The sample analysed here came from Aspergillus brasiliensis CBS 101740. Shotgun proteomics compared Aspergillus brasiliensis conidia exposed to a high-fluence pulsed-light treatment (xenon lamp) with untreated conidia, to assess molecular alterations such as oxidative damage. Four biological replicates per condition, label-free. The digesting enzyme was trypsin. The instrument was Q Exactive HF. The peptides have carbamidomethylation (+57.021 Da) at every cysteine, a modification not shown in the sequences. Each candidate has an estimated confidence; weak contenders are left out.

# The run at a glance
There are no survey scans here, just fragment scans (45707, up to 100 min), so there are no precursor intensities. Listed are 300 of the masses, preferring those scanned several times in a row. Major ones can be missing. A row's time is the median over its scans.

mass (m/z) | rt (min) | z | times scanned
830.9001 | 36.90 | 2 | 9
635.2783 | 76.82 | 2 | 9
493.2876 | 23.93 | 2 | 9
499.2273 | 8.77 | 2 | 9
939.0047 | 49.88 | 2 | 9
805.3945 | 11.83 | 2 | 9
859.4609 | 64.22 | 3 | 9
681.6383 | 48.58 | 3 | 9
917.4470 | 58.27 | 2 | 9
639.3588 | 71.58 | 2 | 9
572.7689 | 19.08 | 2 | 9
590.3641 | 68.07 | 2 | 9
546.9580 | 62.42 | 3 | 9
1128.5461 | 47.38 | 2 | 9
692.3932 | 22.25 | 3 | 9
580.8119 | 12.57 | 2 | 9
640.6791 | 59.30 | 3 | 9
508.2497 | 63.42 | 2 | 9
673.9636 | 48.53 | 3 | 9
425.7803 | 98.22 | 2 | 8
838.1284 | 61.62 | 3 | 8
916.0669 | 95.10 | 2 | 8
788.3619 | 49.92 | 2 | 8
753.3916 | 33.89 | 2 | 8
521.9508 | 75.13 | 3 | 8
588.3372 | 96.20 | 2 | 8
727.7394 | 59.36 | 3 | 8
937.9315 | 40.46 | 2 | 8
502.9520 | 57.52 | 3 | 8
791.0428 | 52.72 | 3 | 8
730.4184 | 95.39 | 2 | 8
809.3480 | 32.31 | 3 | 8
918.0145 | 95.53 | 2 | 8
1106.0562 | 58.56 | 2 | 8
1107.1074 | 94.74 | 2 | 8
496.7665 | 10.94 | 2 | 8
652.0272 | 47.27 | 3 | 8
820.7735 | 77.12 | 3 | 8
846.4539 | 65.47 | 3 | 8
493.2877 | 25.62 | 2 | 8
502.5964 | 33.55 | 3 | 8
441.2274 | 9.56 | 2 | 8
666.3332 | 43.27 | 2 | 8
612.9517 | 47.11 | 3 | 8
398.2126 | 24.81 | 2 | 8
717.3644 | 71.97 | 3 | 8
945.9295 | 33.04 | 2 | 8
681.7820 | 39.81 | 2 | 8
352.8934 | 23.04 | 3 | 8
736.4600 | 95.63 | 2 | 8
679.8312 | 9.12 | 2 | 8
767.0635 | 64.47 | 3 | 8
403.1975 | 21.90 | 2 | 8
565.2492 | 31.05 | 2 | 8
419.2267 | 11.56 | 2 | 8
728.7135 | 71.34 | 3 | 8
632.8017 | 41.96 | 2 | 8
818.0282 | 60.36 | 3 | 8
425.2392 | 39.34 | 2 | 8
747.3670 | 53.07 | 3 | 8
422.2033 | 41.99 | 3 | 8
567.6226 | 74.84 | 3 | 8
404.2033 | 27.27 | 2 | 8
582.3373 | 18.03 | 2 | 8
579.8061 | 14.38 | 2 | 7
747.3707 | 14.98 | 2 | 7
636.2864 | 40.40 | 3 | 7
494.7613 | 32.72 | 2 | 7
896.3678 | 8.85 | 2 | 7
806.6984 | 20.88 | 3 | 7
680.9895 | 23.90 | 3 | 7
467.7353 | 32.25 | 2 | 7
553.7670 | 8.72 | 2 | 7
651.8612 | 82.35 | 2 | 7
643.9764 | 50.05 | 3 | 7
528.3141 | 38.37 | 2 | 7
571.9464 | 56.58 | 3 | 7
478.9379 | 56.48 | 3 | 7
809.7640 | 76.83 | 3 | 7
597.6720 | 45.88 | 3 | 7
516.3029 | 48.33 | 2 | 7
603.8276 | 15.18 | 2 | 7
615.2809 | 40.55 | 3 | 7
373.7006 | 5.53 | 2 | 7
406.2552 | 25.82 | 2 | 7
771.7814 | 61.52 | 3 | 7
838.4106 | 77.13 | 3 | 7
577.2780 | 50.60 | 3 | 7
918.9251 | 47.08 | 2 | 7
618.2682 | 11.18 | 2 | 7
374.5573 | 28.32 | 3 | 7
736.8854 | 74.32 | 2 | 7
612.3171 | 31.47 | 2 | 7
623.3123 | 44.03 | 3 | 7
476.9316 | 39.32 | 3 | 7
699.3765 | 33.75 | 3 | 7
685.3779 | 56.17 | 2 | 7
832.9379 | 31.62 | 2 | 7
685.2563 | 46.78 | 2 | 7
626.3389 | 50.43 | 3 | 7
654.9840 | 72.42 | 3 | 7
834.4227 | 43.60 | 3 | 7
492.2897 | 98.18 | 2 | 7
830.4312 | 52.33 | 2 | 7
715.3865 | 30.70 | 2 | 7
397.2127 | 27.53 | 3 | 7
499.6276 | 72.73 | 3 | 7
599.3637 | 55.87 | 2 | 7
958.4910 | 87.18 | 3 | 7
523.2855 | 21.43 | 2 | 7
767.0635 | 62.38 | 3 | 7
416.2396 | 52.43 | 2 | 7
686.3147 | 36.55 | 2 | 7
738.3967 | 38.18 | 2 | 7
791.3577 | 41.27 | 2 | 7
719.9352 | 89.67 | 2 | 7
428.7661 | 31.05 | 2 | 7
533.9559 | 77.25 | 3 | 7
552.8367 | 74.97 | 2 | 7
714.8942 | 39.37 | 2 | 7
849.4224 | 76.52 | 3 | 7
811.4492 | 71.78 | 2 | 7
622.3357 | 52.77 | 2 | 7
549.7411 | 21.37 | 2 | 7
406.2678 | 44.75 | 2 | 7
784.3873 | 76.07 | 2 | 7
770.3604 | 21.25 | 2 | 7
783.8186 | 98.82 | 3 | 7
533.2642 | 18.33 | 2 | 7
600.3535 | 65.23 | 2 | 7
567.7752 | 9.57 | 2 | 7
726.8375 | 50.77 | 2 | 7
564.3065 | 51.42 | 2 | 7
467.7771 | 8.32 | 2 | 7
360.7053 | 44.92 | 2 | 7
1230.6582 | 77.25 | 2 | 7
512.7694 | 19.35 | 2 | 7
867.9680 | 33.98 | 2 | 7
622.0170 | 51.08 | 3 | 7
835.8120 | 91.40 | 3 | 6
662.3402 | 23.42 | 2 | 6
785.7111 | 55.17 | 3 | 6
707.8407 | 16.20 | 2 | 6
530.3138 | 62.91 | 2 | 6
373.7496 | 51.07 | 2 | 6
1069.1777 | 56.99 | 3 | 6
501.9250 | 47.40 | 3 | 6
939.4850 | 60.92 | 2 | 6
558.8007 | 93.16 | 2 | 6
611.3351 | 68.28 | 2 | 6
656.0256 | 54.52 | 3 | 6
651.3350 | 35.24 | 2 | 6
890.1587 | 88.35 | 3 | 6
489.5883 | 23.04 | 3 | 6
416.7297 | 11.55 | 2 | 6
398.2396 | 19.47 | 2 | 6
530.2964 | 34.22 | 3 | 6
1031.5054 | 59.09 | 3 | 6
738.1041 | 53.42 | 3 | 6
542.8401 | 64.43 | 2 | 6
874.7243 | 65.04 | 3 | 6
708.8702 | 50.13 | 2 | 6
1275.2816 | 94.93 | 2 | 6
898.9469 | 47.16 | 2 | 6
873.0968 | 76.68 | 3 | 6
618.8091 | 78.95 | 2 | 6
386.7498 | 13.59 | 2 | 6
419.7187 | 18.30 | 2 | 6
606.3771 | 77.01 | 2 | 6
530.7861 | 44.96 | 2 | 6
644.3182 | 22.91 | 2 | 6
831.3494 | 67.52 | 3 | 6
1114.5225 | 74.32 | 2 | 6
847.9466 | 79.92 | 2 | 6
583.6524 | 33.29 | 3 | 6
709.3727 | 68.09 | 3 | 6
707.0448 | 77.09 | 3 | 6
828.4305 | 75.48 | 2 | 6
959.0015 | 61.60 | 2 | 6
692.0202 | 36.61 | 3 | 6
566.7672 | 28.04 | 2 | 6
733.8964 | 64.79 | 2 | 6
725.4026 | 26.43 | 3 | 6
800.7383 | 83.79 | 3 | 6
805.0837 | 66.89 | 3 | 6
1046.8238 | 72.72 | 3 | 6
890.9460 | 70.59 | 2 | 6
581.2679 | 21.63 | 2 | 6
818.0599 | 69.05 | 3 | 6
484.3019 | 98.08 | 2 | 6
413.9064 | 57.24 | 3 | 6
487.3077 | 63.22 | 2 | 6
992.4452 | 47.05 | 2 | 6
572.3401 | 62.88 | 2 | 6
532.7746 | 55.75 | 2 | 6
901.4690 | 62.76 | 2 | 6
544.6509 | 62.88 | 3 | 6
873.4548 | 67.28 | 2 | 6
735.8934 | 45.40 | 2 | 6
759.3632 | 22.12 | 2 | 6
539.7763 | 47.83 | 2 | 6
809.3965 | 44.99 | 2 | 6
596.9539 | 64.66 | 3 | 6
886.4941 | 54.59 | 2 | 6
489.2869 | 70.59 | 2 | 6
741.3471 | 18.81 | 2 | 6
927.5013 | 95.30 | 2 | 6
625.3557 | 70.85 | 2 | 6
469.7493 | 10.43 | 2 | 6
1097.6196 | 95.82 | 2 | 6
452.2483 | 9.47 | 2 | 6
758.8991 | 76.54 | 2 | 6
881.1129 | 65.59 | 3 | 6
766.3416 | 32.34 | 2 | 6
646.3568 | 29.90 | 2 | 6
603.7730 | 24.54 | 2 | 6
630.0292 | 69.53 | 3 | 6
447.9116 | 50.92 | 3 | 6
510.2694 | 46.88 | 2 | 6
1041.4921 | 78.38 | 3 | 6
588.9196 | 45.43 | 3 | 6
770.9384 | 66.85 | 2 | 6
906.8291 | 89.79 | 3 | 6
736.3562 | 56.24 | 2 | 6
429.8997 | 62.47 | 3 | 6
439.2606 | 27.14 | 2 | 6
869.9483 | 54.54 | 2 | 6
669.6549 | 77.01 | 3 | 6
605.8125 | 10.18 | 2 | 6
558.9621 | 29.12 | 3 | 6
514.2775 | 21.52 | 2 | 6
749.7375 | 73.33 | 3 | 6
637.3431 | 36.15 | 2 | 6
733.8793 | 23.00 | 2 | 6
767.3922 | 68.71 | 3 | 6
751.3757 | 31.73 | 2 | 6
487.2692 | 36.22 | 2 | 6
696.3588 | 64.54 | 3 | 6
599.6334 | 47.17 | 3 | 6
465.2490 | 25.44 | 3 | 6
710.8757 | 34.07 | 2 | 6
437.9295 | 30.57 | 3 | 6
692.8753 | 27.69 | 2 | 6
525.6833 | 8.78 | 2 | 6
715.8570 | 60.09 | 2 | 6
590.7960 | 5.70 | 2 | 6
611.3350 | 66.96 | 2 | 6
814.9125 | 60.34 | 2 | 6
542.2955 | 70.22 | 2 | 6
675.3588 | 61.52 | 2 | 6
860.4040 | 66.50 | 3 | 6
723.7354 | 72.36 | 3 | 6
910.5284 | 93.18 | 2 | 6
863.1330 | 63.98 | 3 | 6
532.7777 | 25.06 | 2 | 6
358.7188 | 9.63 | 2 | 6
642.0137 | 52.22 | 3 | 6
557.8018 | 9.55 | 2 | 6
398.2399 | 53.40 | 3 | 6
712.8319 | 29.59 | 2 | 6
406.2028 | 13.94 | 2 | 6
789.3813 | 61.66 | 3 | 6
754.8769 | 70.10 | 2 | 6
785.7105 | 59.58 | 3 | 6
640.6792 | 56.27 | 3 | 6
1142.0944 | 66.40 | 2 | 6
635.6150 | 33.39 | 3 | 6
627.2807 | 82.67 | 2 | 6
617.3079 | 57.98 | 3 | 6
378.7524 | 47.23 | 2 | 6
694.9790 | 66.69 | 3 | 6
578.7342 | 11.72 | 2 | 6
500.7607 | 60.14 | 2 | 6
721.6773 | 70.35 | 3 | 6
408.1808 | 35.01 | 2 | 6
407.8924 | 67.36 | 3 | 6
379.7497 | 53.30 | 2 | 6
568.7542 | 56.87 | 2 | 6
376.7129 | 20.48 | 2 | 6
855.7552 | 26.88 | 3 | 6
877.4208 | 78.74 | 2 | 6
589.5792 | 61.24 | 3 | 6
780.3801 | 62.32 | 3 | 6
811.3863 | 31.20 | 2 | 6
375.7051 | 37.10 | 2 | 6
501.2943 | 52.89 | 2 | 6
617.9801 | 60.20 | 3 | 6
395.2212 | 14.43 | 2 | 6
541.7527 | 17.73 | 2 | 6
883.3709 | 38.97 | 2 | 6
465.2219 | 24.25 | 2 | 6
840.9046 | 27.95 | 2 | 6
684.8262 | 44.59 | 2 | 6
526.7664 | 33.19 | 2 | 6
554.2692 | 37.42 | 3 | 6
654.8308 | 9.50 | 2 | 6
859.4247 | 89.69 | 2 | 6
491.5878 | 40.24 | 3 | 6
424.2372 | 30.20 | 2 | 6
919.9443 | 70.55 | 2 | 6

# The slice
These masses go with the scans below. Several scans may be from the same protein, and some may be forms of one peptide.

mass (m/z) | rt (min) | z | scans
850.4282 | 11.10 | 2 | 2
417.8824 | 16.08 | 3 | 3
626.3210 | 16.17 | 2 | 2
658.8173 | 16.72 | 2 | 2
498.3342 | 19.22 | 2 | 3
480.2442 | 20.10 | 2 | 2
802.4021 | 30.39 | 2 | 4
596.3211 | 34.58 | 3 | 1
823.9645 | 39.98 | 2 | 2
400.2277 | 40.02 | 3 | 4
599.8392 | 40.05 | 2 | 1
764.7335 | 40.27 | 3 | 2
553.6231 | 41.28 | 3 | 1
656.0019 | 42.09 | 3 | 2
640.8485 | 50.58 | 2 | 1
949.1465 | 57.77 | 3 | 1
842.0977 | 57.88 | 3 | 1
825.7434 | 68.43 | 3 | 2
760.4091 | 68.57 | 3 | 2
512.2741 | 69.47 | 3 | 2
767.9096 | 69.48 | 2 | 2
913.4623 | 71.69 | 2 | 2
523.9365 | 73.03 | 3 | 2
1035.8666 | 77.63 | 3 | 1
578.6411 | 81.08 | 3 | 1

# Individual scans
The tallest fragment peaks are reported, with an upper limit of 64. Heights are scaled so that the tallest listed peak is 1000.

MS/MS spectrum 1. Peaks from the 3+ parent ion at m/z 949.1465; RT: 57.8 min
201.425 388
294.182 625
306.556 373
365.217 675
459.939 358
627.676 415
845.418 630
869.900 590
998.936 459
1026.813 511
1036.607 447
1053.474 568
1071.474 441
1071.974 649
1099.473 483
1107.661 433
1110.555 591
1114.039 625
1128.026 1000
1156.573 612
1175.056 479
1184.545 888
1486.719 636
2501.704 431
Proposed peptides:
- KIQQELETADAGSDHDASTSGLLLAFK (high)
Peak annotations:
201.425 388 "unknown"
294.182 625 "y2+"
306.556 373 "unknown"
365.217 675 "y3+"
459.939 358 "unknown"
627.676 415 "unknown"
845.418 630 "y17++"
869.900 590 "b16++"
998.936 459 "unknown"
1026.813 511 "unknown"
1036.607 447 "y10+"
1053.474 568 "unknown"
1071.474 441 "b21++"
1071.974 649 "b21++ 13C"
1099.473 483 "unknown"
1107.661 433 "y11+"
1110.555 591 "unknown"
1114.039 625 "unknown"
1128.026 1000 "b22++"
1156.573 612 "b10+"
1175.056 479 "unknown"
1184.545 888 "b23++"
1486.719 636 "b14+"
2501.704 431 "unknown"

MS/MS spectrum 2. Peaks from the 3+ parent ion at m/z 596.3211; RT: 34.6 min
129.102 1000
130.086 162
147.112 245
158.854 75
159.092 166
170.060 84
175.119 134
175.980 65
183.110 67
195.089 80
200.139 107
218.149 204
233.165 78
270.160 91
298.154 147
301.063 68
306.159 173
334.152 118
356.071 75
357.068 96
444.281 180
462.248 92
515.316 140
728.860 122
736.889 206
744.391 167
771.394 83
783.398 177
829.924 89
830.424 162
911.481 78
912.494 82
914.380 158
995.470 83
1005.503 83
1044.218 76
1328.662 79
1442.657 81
Proposed peptides: no confident match

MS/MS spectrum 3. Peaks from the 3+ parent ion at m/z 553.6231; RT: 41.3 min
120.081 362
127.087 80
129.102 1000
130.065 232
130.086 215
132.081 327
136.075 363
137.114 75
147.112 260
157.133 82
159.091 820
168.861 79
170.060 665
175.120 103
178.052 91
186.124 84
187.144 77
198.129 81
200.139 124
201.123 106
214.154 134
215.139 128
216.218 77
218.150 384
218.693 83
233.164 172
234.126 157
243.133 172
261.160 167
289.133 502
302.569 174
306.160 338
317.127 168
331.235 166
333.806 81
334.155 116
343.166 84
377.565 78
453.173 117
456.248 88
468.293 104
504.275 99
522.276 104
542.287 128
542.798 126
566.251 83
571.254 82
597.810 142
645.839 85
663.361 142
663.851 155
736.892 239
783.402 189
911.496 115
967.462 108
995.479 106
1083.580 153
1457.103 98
Proposed peptides: not identified

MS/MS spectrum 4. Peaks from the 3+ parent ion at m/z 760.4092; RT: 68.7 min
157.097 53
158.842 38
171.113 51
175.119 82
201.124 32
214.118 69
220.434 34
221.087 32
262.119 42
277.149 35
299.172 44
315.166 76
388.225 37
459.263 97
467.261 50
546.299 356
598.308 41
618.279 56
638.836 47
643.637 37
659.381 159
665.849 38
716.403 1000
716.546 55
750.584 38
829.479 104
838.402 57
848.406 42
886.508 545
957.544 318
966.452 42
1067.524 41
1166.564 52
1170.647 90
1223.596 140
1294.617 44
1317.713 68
Proposed peptides:
- GVGTGLADKYFGGVAGIGISANVR (very high)
Peak annotations:
157.097 53 "b2+"
158.842 38 "unknown"
171.113 51 "int GL"
175.119 82 "y1+"
201.124 32 "int IS"
214.118 69 "b3+"
220.434 34 "unknown"
221.087 32 "unknown"
262.119 42 "int FGG"
277.149 35 "unknown"
299.172 44 "int AGIG"
315.166 76 "b4+"
388.225 37 "y3+"
459.263 97 "y4+"
467.261 50 "b6-H2O+"
546.299 356 "y5+"
598.308 41 "unknown"
618.279 56 "unknown"
638.836 47 "unknown"
643.637 37 "unknown"
659.381 159 "y6+"
665.849 38 "unknown"
716.403 1000 "y7+"
716.546 55 "unknown"
750.584 38 "unknown"
829.479 104 "y8+"
838.402 57 "unknown"
848.406 42 "unknown"
886.508 545 "y9+"
957.544 318 "y10+"
966.452 42 "unknown"
1067.524 41 "unknown"
1166.564 52 "b12+"
1170.647 90 "y13+"
1223.596 140 "b13+"
1294.617 44 "unknown"
1317.713 68 "y14+"

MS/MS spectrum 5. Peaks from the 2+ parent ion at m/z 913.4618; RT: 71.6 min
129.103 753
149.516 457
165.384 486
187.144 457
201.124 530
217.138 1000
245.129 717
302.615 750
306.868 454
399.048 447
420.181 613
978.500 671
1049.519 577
Proposed peptides:
- MLASNFLAQSEALM(ox)VGK (low)
Peak annotations:
129.103 753 "y1-H2O+"
149.516 457 "unknown"
165.384 486 "unknown"
187.144 457 "unknown"
201.124 530 "unknown"
217.138 1000 "a2+"
245.129 717 "b2+"
302.615 750 "unknown"
306.868 454 "unknown"
399.048 447 "unknown"
420.181 613 "unknown"
978.500 671 "y9+"
1049.519 577 "y10+"

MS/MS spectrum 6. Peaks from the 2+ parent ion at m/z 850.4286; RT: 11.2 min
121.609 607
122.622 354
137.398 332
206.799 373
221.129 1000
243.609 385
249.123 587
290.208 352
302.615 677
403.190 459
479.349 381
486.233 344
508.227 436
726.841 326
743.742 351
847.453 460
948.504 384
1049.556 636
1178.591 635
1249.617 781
Proposed peptides:
- TFTTAETTTNANTAKK (high)
Peak annotations:
121.609 607 "unknown"
122.622 354 "unknown"
137.398 332 "unknown"
206.799 373 "unknown"
221.129 1000 "a2+"
243.609 385 "unknown"
249.123 587 "b2+"
290.208 352 "unknown"
302.615 677 "unknown"
403.190 459 "unknown"
479.349 381 "unknown"
486.233 344 "unknown"
508.227 436 "unknown"
726.841 326 "unknown"
743.742 351 "unknown"
847.453 460 "y8+"
948.504 384 "y9+"
1049.556 636 "y10+"
1178.591 635 "y11+"
1249.617 781 "y12+"

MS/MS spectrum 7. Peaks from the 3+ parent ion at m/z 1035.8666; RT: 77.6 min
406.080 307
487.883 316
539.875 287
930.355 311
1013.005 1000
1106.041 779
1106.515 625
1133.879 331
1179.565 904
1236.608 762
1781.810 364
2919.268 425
Proposed peptides:
- YTTGPILFGEPATNAQHSFFQLLHQGTK as its M+2 isotope (low)
Peak annotations:
406.080 307 "unknown"
487.883 316 "unknown"
539.875 287 "unknown"
930.355 311 "unknown"
1013.005 1000 "y18++"
1106.041 779 "y20++"
1106.515 625 "unknown"
1133.879 331 "unknown"
1179.565 904 "y21++"
1236.608 762 "unknown"
1781.810 364 "unknown"
2919.268 425 "unknown"

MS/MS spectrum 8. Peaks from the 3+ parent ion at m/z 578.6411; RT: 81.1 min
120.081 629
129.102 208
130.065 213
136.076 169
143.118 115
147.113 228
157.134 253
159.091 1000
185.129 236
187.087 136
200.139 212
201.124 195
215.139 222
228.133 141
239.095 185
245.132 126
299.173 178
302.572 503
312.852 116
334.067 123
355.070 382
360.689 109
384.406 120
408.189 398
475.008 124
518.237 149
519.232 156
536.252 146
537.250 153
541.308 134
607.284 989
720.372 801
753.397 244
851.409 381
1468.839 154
Proposed peptides:
- LANITLAWMIAQCTK (very high)
Peak annotations:
120.081 629 "unknown"
129.102 208 "y1-H2O+"
130.065 213 "unknown"
136.076 169 "unknown"
143.118 115 "unknown"
147.113 228 "y1+"
157.134 253 "a2+"
159.091 1000 "Imm-W"
185.129 236 "b2+"
187.087 136 "unknown"
200.139 212 "int NI-CO"
201.124 195 "unknown"
215.139 222 "int IT"
228.133 141 "int NI"
239.095 185 "unknown"
245.132 126 "int MI"
299.173 178 "b3+"
302.572 503 "unknown"
312.852 116 "unknown"
334.067 123 "unknown"
355.070 382 "unknown"
360.689 109 "y6++"
384.406 120 "unknown"
408.189 398 "y3+"
475.008 124 "unknown"
518.237 149 "y4-H2O+"
519.232 156 "y4-NH3+"
536.252 146 "y4+"
537.250 153 "unknown"
541.308 134 "unknown"
607.284 989 "y5+"
720.372 801 "y6+"
753.397 244 "unknown"
851.409 381 "y7+"
1468.839 154 "unknown"

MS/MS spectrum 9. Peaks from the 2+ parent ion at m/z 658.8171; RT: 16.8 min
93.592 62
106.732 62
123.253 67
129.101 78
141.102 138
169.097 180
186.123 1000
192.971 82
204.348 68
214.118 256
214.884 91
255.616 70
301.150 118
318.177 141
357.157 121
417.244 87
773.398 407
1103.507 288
Proposed peptides:
- NVSNEPMQVNGK (high)
Peak annotations:
93.592 62 "unknown"
106.732 62 "unknown"
123.253 67 "unknown"
129.101 78 "y1-H2O+"
141.102 138 "unknown"
169.097 180 "unknown"
186.123 1000 "a2+"
192.971 82 "unknown"
204.348 68 "unknown"
214.118 256 "b2+"
214.884 91 "unknown"
255.616 70 "unknown"
301.150 118 "b3+"
318.177 141 "y3+"
357.157 121 "int PMQ"
417.244 87 "y4+"
773.398 407 "y7+"
1103.507 288 "y10+"

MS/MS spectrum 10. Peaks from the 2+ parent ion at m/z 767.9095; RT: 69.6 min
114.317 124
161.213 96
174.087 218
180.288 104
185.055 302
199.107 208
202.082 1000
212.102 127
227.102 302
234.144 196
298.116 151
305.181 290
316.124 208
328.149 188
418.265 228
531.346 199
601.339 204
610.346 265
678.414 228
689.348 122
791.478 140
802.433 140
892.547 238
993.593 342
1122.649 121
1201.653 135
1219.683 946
Proposed peptides:
- NSNPETTLFLIASK (very high)
Peak annotations:
114.317 124 "unknown"
161.213 96 "unknown"
174.087 218 "a2+"
180.288 104 "unknown"
185.055 302 "b2-NH3+"
199.107 208 "int PE-CO"
202.082 1000 "b2+"
212.102 127 "int NP"
227.102 302 "int PE"
234.144 196 "y2+"
298.116 151 "b3-H2O+"
305.181 290 "y3+"
316.124 208 "b3+"
328.149 188 "int PET"
418.265 228 "y4+"
531.346 199 "y5+"
601.339 204 "y11-H2O++"
610.346 265 "y11++"
678.414 228 "y6+"
689.348 122 "int PETTLF"
791.478 140 "unknown"
802.433 140 "unknown"
892.547 238 "y8+"
993.593 342 "y9+"
1122.649 121 "unknown"
1201.653 135 "unknown"
1219.683 946 "y11+"

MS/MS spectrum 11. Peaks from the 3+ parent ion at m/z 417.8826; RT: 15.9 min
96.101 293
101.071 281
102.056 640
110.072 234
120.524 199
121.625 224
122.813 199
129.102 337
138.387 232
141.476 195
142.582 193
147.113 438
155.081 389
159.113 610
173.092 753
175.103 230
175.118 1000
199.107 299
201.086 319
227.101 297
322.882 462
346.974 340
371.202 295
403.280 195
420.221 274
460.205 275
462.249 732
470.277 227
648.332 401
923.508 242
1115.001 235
Proposed peptides:
- AEGAPENLVSHK (high)
Peak annotations:
96.101 293 "unknown"
101.071 281 "unknown"
102.056 640 "Imm-E"
110.072 234 "Imm-H"
120.524 199 "unknown"
121.625 224 "unknown"
122.813 199 "unknown"
129.102 337 "y1-H2O+"
138.387 232 "unknown"
141.476 195 "unknown"
142.582 193 "unknown"
147.113 438 "y1+"
155.081 389 "unknown"
159.113 610 "unknown"
173.092 753 "a2+"
175.103 230 "unknown"
175.118 1000 "unknown"
199.107 299 "unknown"
201.086 319 "b2+"
227.101 297 "unknown"
322.882 462 "unknown"
346.974 340 "unknown"
371.202 295 "y3+"
403.280 195 "unknown"
420.221 274 "unknown"
460.205 275 "unknown"
462.249 732 "y8++"
470.277 227 "y4+"
648.332 401 "unknown"
923.508 242 "y8+"
1115.001 235 "unknown"

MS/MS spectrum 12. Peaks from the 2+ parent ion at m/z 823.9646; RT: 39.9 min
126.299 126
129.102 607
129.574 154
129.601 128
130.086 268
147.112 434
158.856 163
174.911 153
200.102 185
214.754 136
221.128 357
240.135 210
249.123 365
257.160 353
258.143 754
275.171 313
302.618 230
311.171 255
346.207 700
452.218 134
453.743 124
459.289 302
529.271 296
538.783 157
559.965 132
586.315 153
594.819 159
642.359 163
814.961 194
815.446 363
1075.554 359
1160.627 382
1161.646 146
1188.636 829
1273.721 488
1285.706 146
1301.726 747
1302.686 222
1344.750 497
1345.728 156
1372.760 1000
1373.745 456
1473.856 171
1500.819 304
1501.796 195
Proposed peptides:
- TFLGNRPTTSILAQK (very high)
Peak annotations:
126.299 126 "unknown"
129.102 607 "y1-H2O+"
129.574 154 "unknown"
129.601 128 "unknown"
130.086 268 "y1-NH3+"
147.112 434 "y1+"
158.856 163 "unknown"
174.911 153 "unknown"
200.102 185 "int AQ"
214.754 136 "unknown"
221.128 357 "a2+"
240.135 210 "unknown"
249.123 365 "b2+"
257.160 353 "y2-H2O+"
258.143 754 "y2-NH3+"
275.171 313 "y2+"
302.618 230 "unknown"
311.171 255 "unknown"
346.207 700 "y3+"
452.218 134 "unknown"
453.743 124 "unknown"
459.289 302 "y4+"
529.271 296 "b10-H2O++"
538.783 157 "unknown"
559.965 132 "unknown"
586.315 153 "b11-NH3++"
594.819 159 "b11++"
642.359 163 "b12-H2O++"
814.961 194 "precursor-H2O++"
815.446 363 "precursor-NH3++"
1075.554 359 "b10+"
1160.627 382 "unknown"
1161.646 146 "unknown"
1188.636 829 "b11+"
1273.721 488 "a12+"
1285.706 146 "y12+"
1301.726 747 "b12+"
1302.686 222 "unknown"
1344.750 497 "unknown"
1345.728 156 "unknown"
1372.760 1000 "b13+"
1373.745 456 "unknown"
1473.856 171 "unknown"
1500.819 304 "b14+"
1501.796 195 "unknown"

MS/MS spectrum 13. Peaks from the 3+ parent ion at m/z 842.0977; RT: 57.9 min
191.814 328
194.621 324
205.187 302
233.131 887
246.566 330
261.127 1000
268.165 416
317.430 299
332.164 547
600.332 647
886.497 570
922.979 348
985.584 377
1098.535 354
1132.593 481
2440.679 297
Proposed peptides:
- M(ox)LASNFLAQSEALM(ox)VGKTPEQVK (high)
Peak annotations:
191.814 328 "unknown"
194.621 324 "unknown"
205.187 302 "unknown"
233.131 887 "a2+"
246.566 330 "unknown"
261.127 1000 "b2+"
268.165 416 "b3-CH4SO+"
317.430 299 "unknown"
332.164 547 "b3+"
600.332 647 "y5+"
886.497 570 "y8+"
922.979 348 "y17++"
985.584 377 "y9+"
1098.535 354 "unknown"
1132.593 481 "y10+"
2440.679 297 "unknown"

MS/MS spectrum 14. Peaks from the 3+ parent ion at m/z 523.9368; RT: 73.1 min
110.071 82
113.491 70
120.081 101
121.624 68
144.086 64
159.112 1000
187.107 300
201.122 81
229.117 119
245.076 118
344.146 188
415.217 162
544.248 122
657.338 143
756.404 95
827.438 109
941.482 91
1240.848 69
Proposed peptides:
- SVVEDVNAVLEHMK (very high)
Peak annotations:
110.071 82 "Imm-H"
113.491 70 "unknown"
120.081 101 "unknown"
121.624 68 "unknown"
144.086 64 "unknown"
159.112 1000 "a2+"
187.107 300 "b2+"
201.122 81 "int VE-CO"
229.117 119 "int VE"
245.076 118 "int ED"
344.146 188 "int VED"
415.217 162 "b4+"
544.248 122 "y4+"
657.338 143 "y5+"
756.404 95 "y6+"
827.438 109 "y7+"
941.482 91 "y8+"
1240.848 69 "unknown"

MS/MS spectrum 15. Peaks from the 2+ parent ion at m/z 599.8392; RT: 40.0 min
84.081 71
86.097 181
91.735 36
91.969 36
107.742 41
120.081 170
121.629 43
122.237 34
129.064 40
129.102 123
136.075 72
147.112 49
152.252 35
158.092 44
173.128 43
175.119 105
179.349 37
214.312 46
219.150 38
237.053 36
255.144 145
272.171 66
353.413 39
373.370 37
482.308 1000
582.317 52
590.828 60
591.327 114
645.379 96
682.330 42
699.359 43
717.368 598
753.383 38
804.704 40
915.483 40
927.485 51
Proposed peptides:
- QLGFRDPLPR (high)
Peak annotations:
84.081 71 "unknown"
86.097 181 "Imm-L/I"
91.735 36 "unknown"
91.969 36 "unknown"
107.742 41 "unknown"
120.081 170 "Imm-F"
121.629 43 "unknown"
122.237 34 "unknown"
129.064 40 "unknown"
129.102 123 "unknown"
136.075 72 "unknown"
147.112 49 "unknown"
152.252 35 "unknown"
158.092 44 "y1-NH3+"
173.128 43 "unknown"
175.119 105 "y1+"
179.349 37 "unknown"
214.312 46 "unknown"
219.150 38 "unknown"
237.053 36 "unknown"
255.144 145 "y2-NH3+"
272.171 66 "y2+"
353.413 39 "unknown"
373.370 37 "unknown"
482.308 1000 "y4+"
582.317 52 "unknown"
590.828 60 "precursor-H2O++"
591.327 114 "precursor-NH3++"
645.379 96 "unknown"
682.330 42 "unknown"
699.359 43 "b6-H2O+"
717.368 598 "b6+"
753.383 38 "unknown"
804.704 40 "unknown"
915.483 40 "unknown"
927.485 51 "unknown"

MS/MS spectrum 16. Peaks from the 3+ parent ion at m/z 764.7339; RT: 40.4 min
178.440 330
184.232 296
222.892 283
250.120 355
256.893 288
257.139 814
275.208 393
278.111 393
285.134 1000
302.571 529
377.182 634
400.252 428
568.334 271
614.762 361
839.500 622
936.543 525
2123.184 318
Proposed peptides:
- HFVALSTNEEEVTKFGIDKK (low)
Peak annotations:
178.440 330 "unknown"
184.232 296 "unknown"
222.892 283 "unknown"
250.120 355 "unknown"
256.893 288 "unknown"
257.139 814 "a2+"
275.208 393 "y2+"
278.111 393 "unknown"
285.134 1000 "b2+"
302.571 529 "unknown"
377.182 634 "unknown"
400.252 428 "unknown"
568.334 271 "b5+"
614.762 361 "unknown"
839.500 622 "unknown"
936.543 525 "y8+"
2123.184 318 "unknown"

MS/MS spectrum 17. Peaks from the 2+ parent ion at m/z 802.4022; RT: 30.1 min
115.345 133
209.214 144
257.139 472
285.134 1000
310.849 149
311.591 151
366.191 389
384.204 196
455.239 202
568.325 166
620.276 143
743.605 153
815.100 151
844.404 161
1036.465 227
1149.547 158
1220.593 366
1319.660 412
Proposed peptides:
- HFVALSTNEEEVTK (high)
Peak annotations:
115.345 133 "unknown"
209.214 144 "unknown"
257.139 472 "a2+"
285.134 1000 "b2+"
310.849 149 "unknown"
311.591 151 "unknown"
366.191 389 "b3-H2O+"
384.204 196 "b3+"
455.239 202 "b4+"
568.325 166 "b5+"
620.276 143 "b11-H2O++"
743.605 153 "unknown"
815.100 151 "unknown"
844.404 161 "unknown"
1036.465 227 "y9+"
1149.547 158 "y10+"
1220.593 366 "y11+"
1319.660 412 "y12+"

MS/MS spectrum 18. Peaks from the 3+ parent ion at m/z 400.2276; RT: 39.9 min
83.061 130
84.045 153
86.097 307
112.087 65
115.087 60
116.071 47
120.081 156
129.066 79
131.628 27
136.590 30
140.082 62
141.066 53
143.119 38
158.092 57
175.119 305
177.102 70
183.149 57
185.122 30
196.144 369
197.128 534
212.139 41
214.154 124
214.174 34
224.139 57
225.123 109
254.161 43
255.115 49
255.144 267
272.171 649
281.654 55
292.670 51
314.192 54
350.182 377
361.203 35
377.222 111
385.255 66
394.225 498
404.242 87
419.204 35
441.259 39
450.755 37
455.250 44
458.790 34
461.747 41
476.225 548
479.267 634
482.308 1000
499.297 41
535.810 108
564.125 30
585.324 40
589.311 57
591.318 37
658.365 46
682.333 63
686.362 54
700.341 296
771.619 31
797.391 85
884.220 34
The same neutral mass as scan 15, at another charge and at about the same time. The peaks in common include scan 15's y1+, y2+ and y4+.
Proposed peptides:
- QLGFRDPLPR (very high)
Peak annotations:
83.061 130 "unknown"
84.045 153 "Imm-Q-NH3"
86.097 307 "Imm-L/I"
112.087 65 "Imm-R-NH3"
115.087 60 "unknown"
116.071 47 "unknown"
120.081 156 "Imm-F"
129.066 79 "unknown"
131.628 27 "unknown"
136.590 30 "y2++"
140.082 62 "unknown"
141.066 53 "unknown"
143.119 38 "unknown"
158.092 57 "y1-NH3+"
175.119 305 "y1+"
177.102 70 "unknown"
183.149 57 "unknown"
185.122 30 "unknown"
196.144 369 "unknown"
197.128 534 "unknown"
212.139 41 "unknown"
214.154 124 "a2+"
214.174 34 "unknown"
224.139 57 "b2-H2O+"
225.123 109 "b2-NH3+"
254.161 43 "y2-H2O+"
255.115 49 "unknown"
255.144 267 "y2-NH3+"
272.171 649 "y2+"
281.654 55 "unknown"
292.670 51 "b5-H2O++"
314.192 54 "unknown"
350.182 377 "b6-H2O++"
361.203 35 "unknown"
377.222 111 "y6++"
385.255 66 "y3+"
394.225 498 "precursor-H2O+++"
404.242 87 "unknown"
419.204 35 "int FRD"
441.259 39 "unknown"
450.755 37 "y7++"
455.250 44 "b8-H2O++"
458.790 34 "unknown"
461.747 41 "unknown"
476.225 548 "int GFRD"
479.267 634 "y8++"
482.308 1000 "y4+"
499.297 41 "unknown"
535.810 108 "y9++"
564.125 30 "unknown"
585.324 40 "unknown"
589.311 57 "unknown"
591.318 37 "unknown"
658.365 46 "unknown"
682.333 63 "unknown"
686.362 54 "unknown"
700.341 296 "b6-NH3+"
771.619 31 "unknown"
797.391 85 "b7-NH3+"
884.220 34 "unknown"

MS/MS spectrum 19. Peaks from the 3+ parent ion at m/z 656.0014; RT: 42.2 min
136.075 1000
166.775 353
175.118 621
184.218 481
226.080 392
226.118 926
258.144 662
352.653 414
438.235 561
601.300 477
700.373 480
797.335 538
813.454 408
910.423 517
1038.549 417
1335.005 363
Proposed peptides:
- ENGQEKEIPQIVYYQK (high)
Peak annotations:
136.075 1000 "Imm-Y"
166.775 353 "unknown"
175.118 621 "unknown"
184.218 481 "unknown"
226.080 392 "b2-H2O+"
226.118 926 "int PQ"
258.144 662 "y2-NH3+"
352.653 414 "unknown"
438.235 561 "y3+"
601.300 477 "y4+"
700.373 480 "y5+"
797.335 538 "b7-H2O+"
813.454 408 "y6+"
910.423 517 "b8-H2O+"
1038.549 417 "y8+"
1335.005 363 "unknown"

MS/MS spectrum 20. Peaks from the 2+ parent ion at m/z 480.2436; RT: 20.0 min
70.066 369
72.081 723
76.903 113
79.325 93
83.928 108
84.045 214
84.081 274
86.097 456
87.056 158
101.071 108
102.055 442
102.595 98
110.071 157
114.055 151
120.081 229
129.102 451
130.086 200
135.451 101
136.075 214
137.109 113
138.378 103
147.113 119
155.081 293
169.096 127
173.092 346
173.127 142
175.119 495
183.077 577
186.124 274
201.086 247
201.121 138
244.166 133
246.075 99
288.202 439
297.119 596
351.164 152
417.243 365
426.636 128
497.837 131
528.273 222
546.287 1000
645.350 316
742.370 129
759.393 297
Proposed peptides:
- EANVEELR (very high)
Peak annotations:
70.066 369 "unknown"
72.081 723 "Imm-V"
76.903 113 "unknown"
79.325 93 "unknown"
83.928 108 "unknown"
84.045 214 "Imm-E-H2O"
84.081 274 "unknown"
86.097 456 "Imm-L/I"
87.056 158 "Imm-N"
101.071 108 "unknown"
102.055 442 "a1+"
102.595 98 "unknown"
110.071 157 "unknown"
114.055 151 "unknown"
120.081 229 "unknown"
129.102 451 "unknown"
130.086 200 "unknown"
135.451 101 "unknown"
136.075 214 "unknown"
137.109 113 "unknown"
138.378 103 "unknown"
147.113 119 "unknown"
155.081 293 "unknown"
169.096 127 "unknown"
173.092 346 "a2+"
173.127 142 "unknown"
175.119 495 "y1+"
183.077 577 "b2-H2O+"
186.124 274 "unknown"
201.086 247 "b2+"
201.121 138 "unknown"
244.166 133 "unknown"
246.075 99 "unknown"
288.202 439 "y2+"
297.119 596 "b3-H2O+"
351.164 152 "unknown"
417.243 365 "y3+"
426.636 128 "unknown"
497.837 131 "unknown"
528.273 222 "y4-H2O+"
546.287 1000 "y4+"
645.350 316 "y5+"
742.370 129 "y6-NH3+"
759.393 297 "y6+"

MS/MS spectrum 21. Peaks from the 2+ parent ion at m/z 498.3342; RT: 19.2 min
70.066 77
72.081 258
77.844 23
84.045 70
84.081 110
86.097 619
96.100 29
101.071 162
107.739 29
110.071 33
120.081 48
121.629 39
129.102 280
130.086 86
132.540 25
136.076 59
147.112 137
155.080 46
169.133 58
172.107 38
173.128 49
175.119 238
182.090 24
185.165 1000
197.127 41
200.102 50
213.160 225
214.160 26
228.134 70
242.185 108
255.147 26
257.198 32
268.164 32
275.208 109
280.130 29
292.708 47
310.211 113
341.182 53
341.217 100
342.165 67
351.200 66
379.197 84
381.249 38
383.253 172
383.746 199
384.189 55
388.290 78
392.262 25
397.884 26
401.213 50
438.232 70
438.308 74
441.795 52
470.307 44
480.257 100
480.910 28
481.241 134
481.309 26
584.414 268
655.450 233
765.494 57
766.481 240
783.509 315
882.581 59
Proposed peptides:
- LVQAPVLKK (very high)
Peak annotations:
70.066 77 "Imm-P"
72.081 258 "Imm-V"
77.844 23 "unknown"
84.045 70 "Imm-Q-NH3"
84.081 110 "Imm-K-NH3"
86.097 619 "Imm-L/I"
96.100 29 "unknown"
101.071 162 "Imm-Q"
107.739 29 "unknown"
110.071 33 "unknown"
120.081 48 "unknown"
121.629 39 "unknown"
129.102 280 "y1-H2O+"
130.086 86 "y1-NH3+"
132.540 25 "unknown"
136.076 59 "unknown"
147.112 137 "y1+"
155.080 46 "unknown"
169.133 58 "int PV-CO"
172.107 38 "int QA-CO"
173.128 49 "unknown"
175.119 238 "unknown"
182.090 24 "unknown"
185.165 1000 "a2+"
197.127 41 "int PV"
200.102 50 "int QA"
213.160 225 "b2+"
214.160 26 "unknown"
228.134 70 "int VQ"
242.185 108 "int LK"
255.147 26 "unknown"
257.198 32 "y2-H2O+"
268.164 32 "int APV"
275.208 109 "y2+"
280.130 29 "unknown"
292.708 47 "y5++"
310.211 113 "int PVL"
341.182 53 "unknown"
341.217 100 "b3+"
342.165 67 "unknown"
351.200 66 "unknown"
379.197 84 "unknown"
381.249 38 "int APVL"
383.253 172 "unknown"
383.746 199 "y7-NH3++"
384.189 55 "unknown"
388.290 78 "y3+"
392.262 25 "y7++"
397.884 26 "unknown"
401.213 50 "unknown"
438.232 70 "unknown"
438.308 74 "int PVLK"
441.795 52 "y8++"
470.307 44 "unknown"
480.257 100 "unknown"
480.910 28 "unknown"
481.241 134 "unknown"
481.309 26 "unknown"
584.414 268 "y5+"
655.450 233 "y6+"
765.494 57 "unknown"
766.481 240 "y7-NH3+"
783.509 315 "y7+"
882.581 59 "y8+"

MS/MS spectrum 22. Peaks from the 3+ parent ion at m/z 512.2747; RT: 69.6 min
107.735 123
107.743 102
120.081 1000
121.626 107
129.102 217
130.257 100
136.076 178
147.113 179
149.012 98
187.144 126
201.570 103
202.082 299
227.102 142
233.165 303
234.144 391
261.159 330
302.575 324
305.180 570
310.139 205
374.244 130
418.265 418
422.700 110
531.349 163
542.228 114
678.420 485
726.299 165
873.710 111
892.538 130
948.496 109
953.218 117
Same neutral mass as scan 10, at another charge and at about the same time. Shared peaks include scan 10's b2+, y2+, y3+, y4+, y5+ and y6+.
Proposed peptides:
- NSNPETTLFLIASK (very high)
Peak annotations:
107.735 123 "unknown"
107.743 102 "unknown"
120.081 1000 "Imm-F"
121.626 107 "unknown"
129.102 217 "y1-H2O+"
130.257 100 "unknown"
136.076 178 "unknown"
147.113 179 "y1+"
149.012 98 "unknown"
187.144 126 "unknown"
201.570 103 "unknown"
202.082 299 "b2+"
227.102 142 "int PE"
233.165 303 "int LF-CO"
234.144 391 "y2+"
261.159 330 "int LF"
302.575 324 "unknown"
305.180 570 "y3+"
310.139 205 "unknown"
374.244 130 "int LFL"
418.265 418 "y4+"
422.700 110 "unknown"
531.349 163 "y5+"
542.228 114 "unknown"
678.420 485 "y6+"
726.299 165 "b7-H2O+"
873.710 111 "unknown"
892.538 130 "unknown"
948.496 109 "unknown"
953.218 117 "unknown"

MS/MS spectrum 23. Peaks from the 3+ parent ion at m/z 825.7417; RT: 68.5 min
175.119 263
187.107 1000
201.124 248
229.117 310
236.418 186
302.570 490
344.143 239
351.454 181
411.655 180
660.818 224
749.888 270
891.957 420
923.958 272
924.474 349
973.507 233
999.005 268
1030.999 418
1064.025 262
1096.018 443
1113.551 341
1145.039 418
Proposed peptides:
- SVVEDVNAVLEHM(ox)KEFTEQVR (low)
Peak annotations:
175.119 263 "y1+"
187.107 1000 "b2+"
201.124 248 "unknown"
229.117 310 "unknown"
236.418 186 "unknown"
302.570 490 "unknown"
344.143 239 "int VED"
351.454 181 "unknown"
411.655 180 "unknown"
660.818 224 "y10++"
749.888 270 "unknown"
891.957 420 "y15-CH4SO++"
923.958 272 "y15++"
924.474 349 "unknown"
973.507 233 "y16++"
999.005 268 "y17-CH4SO++"
1030.999 418 "y17++"
1064.025 262 "unknown"
1096.018 443 "unknown"
1113.551 341 "unknown"
1145.039 418 "unknown"

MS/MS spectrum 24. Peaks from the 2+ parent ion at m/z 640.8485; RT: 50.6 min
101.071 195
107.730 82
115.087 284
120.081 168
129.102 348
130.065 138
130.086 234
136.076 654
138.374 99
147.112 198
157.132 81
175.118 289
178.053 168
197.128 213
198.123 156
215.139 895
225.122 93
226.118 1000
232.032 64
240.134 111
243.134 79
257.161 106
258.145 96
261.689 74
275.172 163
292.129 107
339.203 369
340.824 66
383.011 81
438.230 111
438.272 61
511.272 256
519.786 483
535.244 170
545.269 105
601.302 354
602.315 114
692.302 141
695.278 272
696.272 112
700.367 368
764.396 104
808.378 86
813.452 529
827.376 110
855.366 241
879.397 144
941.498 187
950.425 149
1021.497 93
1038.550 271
Against scan 19, this peptide measures about 685.30 Da lighter. Recurring here: scan 19's y3+, y4+, y5+, y6+ and y8+.
Proposed peptides:
- EIPQIVYYQK (very high)
Peak annotations:
101.071 195 "Imm-Q"
107.730 82 "unknown"
115.087 284 "unknown"
120.081 168 "unknown"
129.102 348 "y1-H2O+"
130.065 138 "unknown"
130.086 234 "y1-NH3+"
136.076 654 "Imm-Y"
138.374 99 "unknown"
147.112 198 "y1+"
157.132 81 "unknown"
175.118 289 "unknown"
178.053 168 "unknown"
197.128 213 "unknown"
198.123 156 "int PQ-CO"
215.139 895 "a2+"
225.122 93 "b2-H2O+"
226.118 1000 "int PQ"
232.032 64 "unknown"
240.134 111 "unknown"
243.134 79 "b2+"
257.161 106 "y2-H2O+"
258.145 96 "y2-NH3+"
261.689 74 "unknown"
275.172 163 "y2+"
292.129 107 "int YQ"
339.203 369 "int IPQ"
340.824 66 "unknown"
383.011 81 "unknown"
438.230 111 "y3+"
438.272 61 "int PQIV"
511.272 256 "y8-NH3++"
519.786 483 "y8++"
535.244 170 "unknown"
545.269 105 "unknown"
601.302 354 "y4+"
602.315 114 "unknown"
692.302 141 "unknown"
695.278 272 "unknown"
696.272 112 "unknown"
700.367 368 "y5+"
764.396 104 "int PQIVYY"
808.378 86 "unknown"
813.452 529 "y6+"
827.376 110 "unknown"
855.366 241 "unknown"
879.397 144 "unknown"
941.498 187 "y7+"
950.425 149 "unknown"
1021.497 93 "unknown"
1038.550 271 "y8+"

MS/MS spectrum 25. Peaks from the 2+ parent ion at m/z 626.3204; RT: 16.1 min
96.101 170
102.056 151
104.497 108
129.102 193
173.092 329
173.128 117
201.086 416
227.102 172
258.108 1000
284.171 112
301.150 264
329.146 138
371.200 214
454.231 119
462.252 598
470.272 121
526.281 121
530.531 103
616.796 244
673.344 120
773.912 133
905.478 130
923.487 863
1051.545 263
Same neutral mass as scan 11, at another charge and at about the same time. The peaks in common include that scan's b2+, y3+, y4+, y8+ and y8++.
Proposed peptides:
- AEGAPENLVSHK (very high)
Peak annotations:
96.101 170 "unknown"
102.056 151 "Imm-E"
104.497 108 "unknown"
129.102 193 "y1-H2O+"
173.092 329 "a2+"
173.128 117 "unknown"
201.086 416 "b2+"
227.102 172 "int PE"
258.108 1000 "b3+"
284.171 112 "y2+"
301.150 264 "a4+"
329.146 138 "b4+"
371.200 214 "y3+"
454.231 119 "int PENL"
462.252 598 "y8++"
470.272 121 "y4+"
526.281 121 "y10++"
530.531 103 "unknown"
616.796 244 "unknown"
673.344 120 "unknown"
773.912 133 "unknown"
905.478 130 "y8-H2O+"
923.487 863 "y8+"
1051.545 263 "y10+"

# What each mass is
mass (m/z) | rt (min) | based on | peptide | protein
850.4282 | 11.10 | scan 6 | TFTTAETTTNANTAKK | Glucose-6-phosphate isomerase (A0A1L9UJF7)
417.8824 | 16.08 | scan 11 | AEGAPENLVSHK | Glucose-6-phosphate isomerase (A0A1L9UJF7)
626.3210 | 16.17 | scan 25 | AEGAPENLVSHK | Glucose-6-phosphate isomerase (A0A1L9UJF7)
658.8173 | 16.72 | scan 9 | NVSNEPMQVNGK | Glucose-6-phosphate isomerase (A0A1L9UJF7)
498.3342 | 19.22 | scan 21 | LVQAPVLKK | T6SS Phospholipase effector Tle1-like catalytic domain-containing protein (A0A1L9V2E8)
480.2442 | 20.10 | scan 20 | EANVEELR | Glucose-6-phosphate isomerase (A0A1L9UJF7)
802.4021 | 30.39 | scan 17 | HFVALSTNEEEVTK | Glucose-6-phosphate isomerase (A0A1L9UJF7)
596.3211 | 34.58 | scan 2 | unlabelled | -
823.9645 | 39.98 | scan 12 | TFLGNRPTTSILAQK | Glucose-6-phosphate isomerase (A0A1L9UJF7)
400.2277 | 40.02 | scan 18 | QLGFRDPLPR | T6SS Phospholipase effector Tle1-like catalytic domain-containing protein (A0A1L9V2E8)
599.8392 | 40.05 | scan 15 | QLGFRDPLPR | T6SS Phospholipase effector Tle1-like catalytic domain-containing protein (A0A1L9V2E8)
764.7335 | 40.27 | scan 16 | HFVALSTNEEEVTKFGIDKK (uncertain) | Glucose-6-phosphate isomerase (A0A1L9UJF7), if the peptide is right
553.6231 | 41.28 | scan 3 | unlabelled | -
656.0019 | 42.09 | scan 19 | ENGQEKEIPQIVYYQK | T6SS Phospholipase effector Tle1-like catalytic domain-containing protein (A0A1L9V2E8)
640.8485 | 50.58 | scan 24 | EIPQIVYYQK | T6SS Phospholipase effector Tle1-like catalytic domain-containing protein (A0A1L9V2E8)
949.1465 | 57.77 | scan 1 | KIQQELETADAGSDHDASTSGLLLAFK | Glucose-6-phosphate isomerase (A0A1L9UJF7)
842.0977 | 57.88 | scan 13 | M(ox)LASNFLAQSEALM(ox)VGKTPEQVK | Glucose-6-phosphate isomerase (A0A1L9UJF7)
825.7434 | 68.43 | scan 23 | SVVEDVNAVLEHM(ox)KEFTEQVR (only a guess) | Glucose-6-phosphate isomerase (A0A1L9UJF7), if the peptide is right
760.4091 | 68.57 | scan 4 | GVGTGLADKYFGGVAGIGISANVR | T6SS Phospholipase effector Tle1-like catalytic domain-containing protein (A0A1L9V2E8)
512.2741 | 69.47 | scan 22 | NSNPETTLFLIASK | Glucose-6-phosphate isomerase (A0A1L9UJF7)
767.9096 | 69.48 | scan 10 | NSNPETTLFLIASK | Glucose-6-phosphate isomerase (A0A1L9UJF7)
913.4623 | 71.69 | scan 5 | MLASNFLAQSEALM(ox)VGK (uncertain) | Glucose-6-phosphate isomerase (A0A1L9UJF7), if the peptide is right
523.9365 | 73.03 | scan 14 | SVVEDVNAVLEHMK | Glucose-6-phosphate isomerase (A0A1L9UJF7)
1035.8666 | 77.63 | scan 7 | YTTGPILFGEPATNAQHSFFQLLHQGTK as its M+2 isotope (uncertain) | Glucose-6-phosphate isomerase (A0A1L9UJF7), if the peptide is right
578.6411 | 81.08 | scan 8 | LANITLAWMIAQCTK | T6SS Phospholipase effector Tle1-like catalytic domain-containing protein (A0A1L9V2E8)

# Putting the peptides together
- Scans 1, 6, 9, 10, 11, 12, 13, 14, 17, 20, 22 and 25: 10 peptides of Glucose-6-phosphate isomerase (ASPBRDRAFT_43188, A0A1L9UJF7). These scans cover residues 79-86, 110-135, 203-232, 247-260, 429-478 and 521-547 of its 553 residues. Scans 5, 7, 16 and 23 may belong here too.
- Scans 4, 8, 15, 18, 19, 21 and 24: 6 peptides of T6SS Phospholipase effector Tle1-like catalytic domain-containing protein (ASPBRDRAFT_167625, A0A1L9V2E8). These scans cover residues 43-82, 153-162, 257-271 and 387-395 of its 412 residues.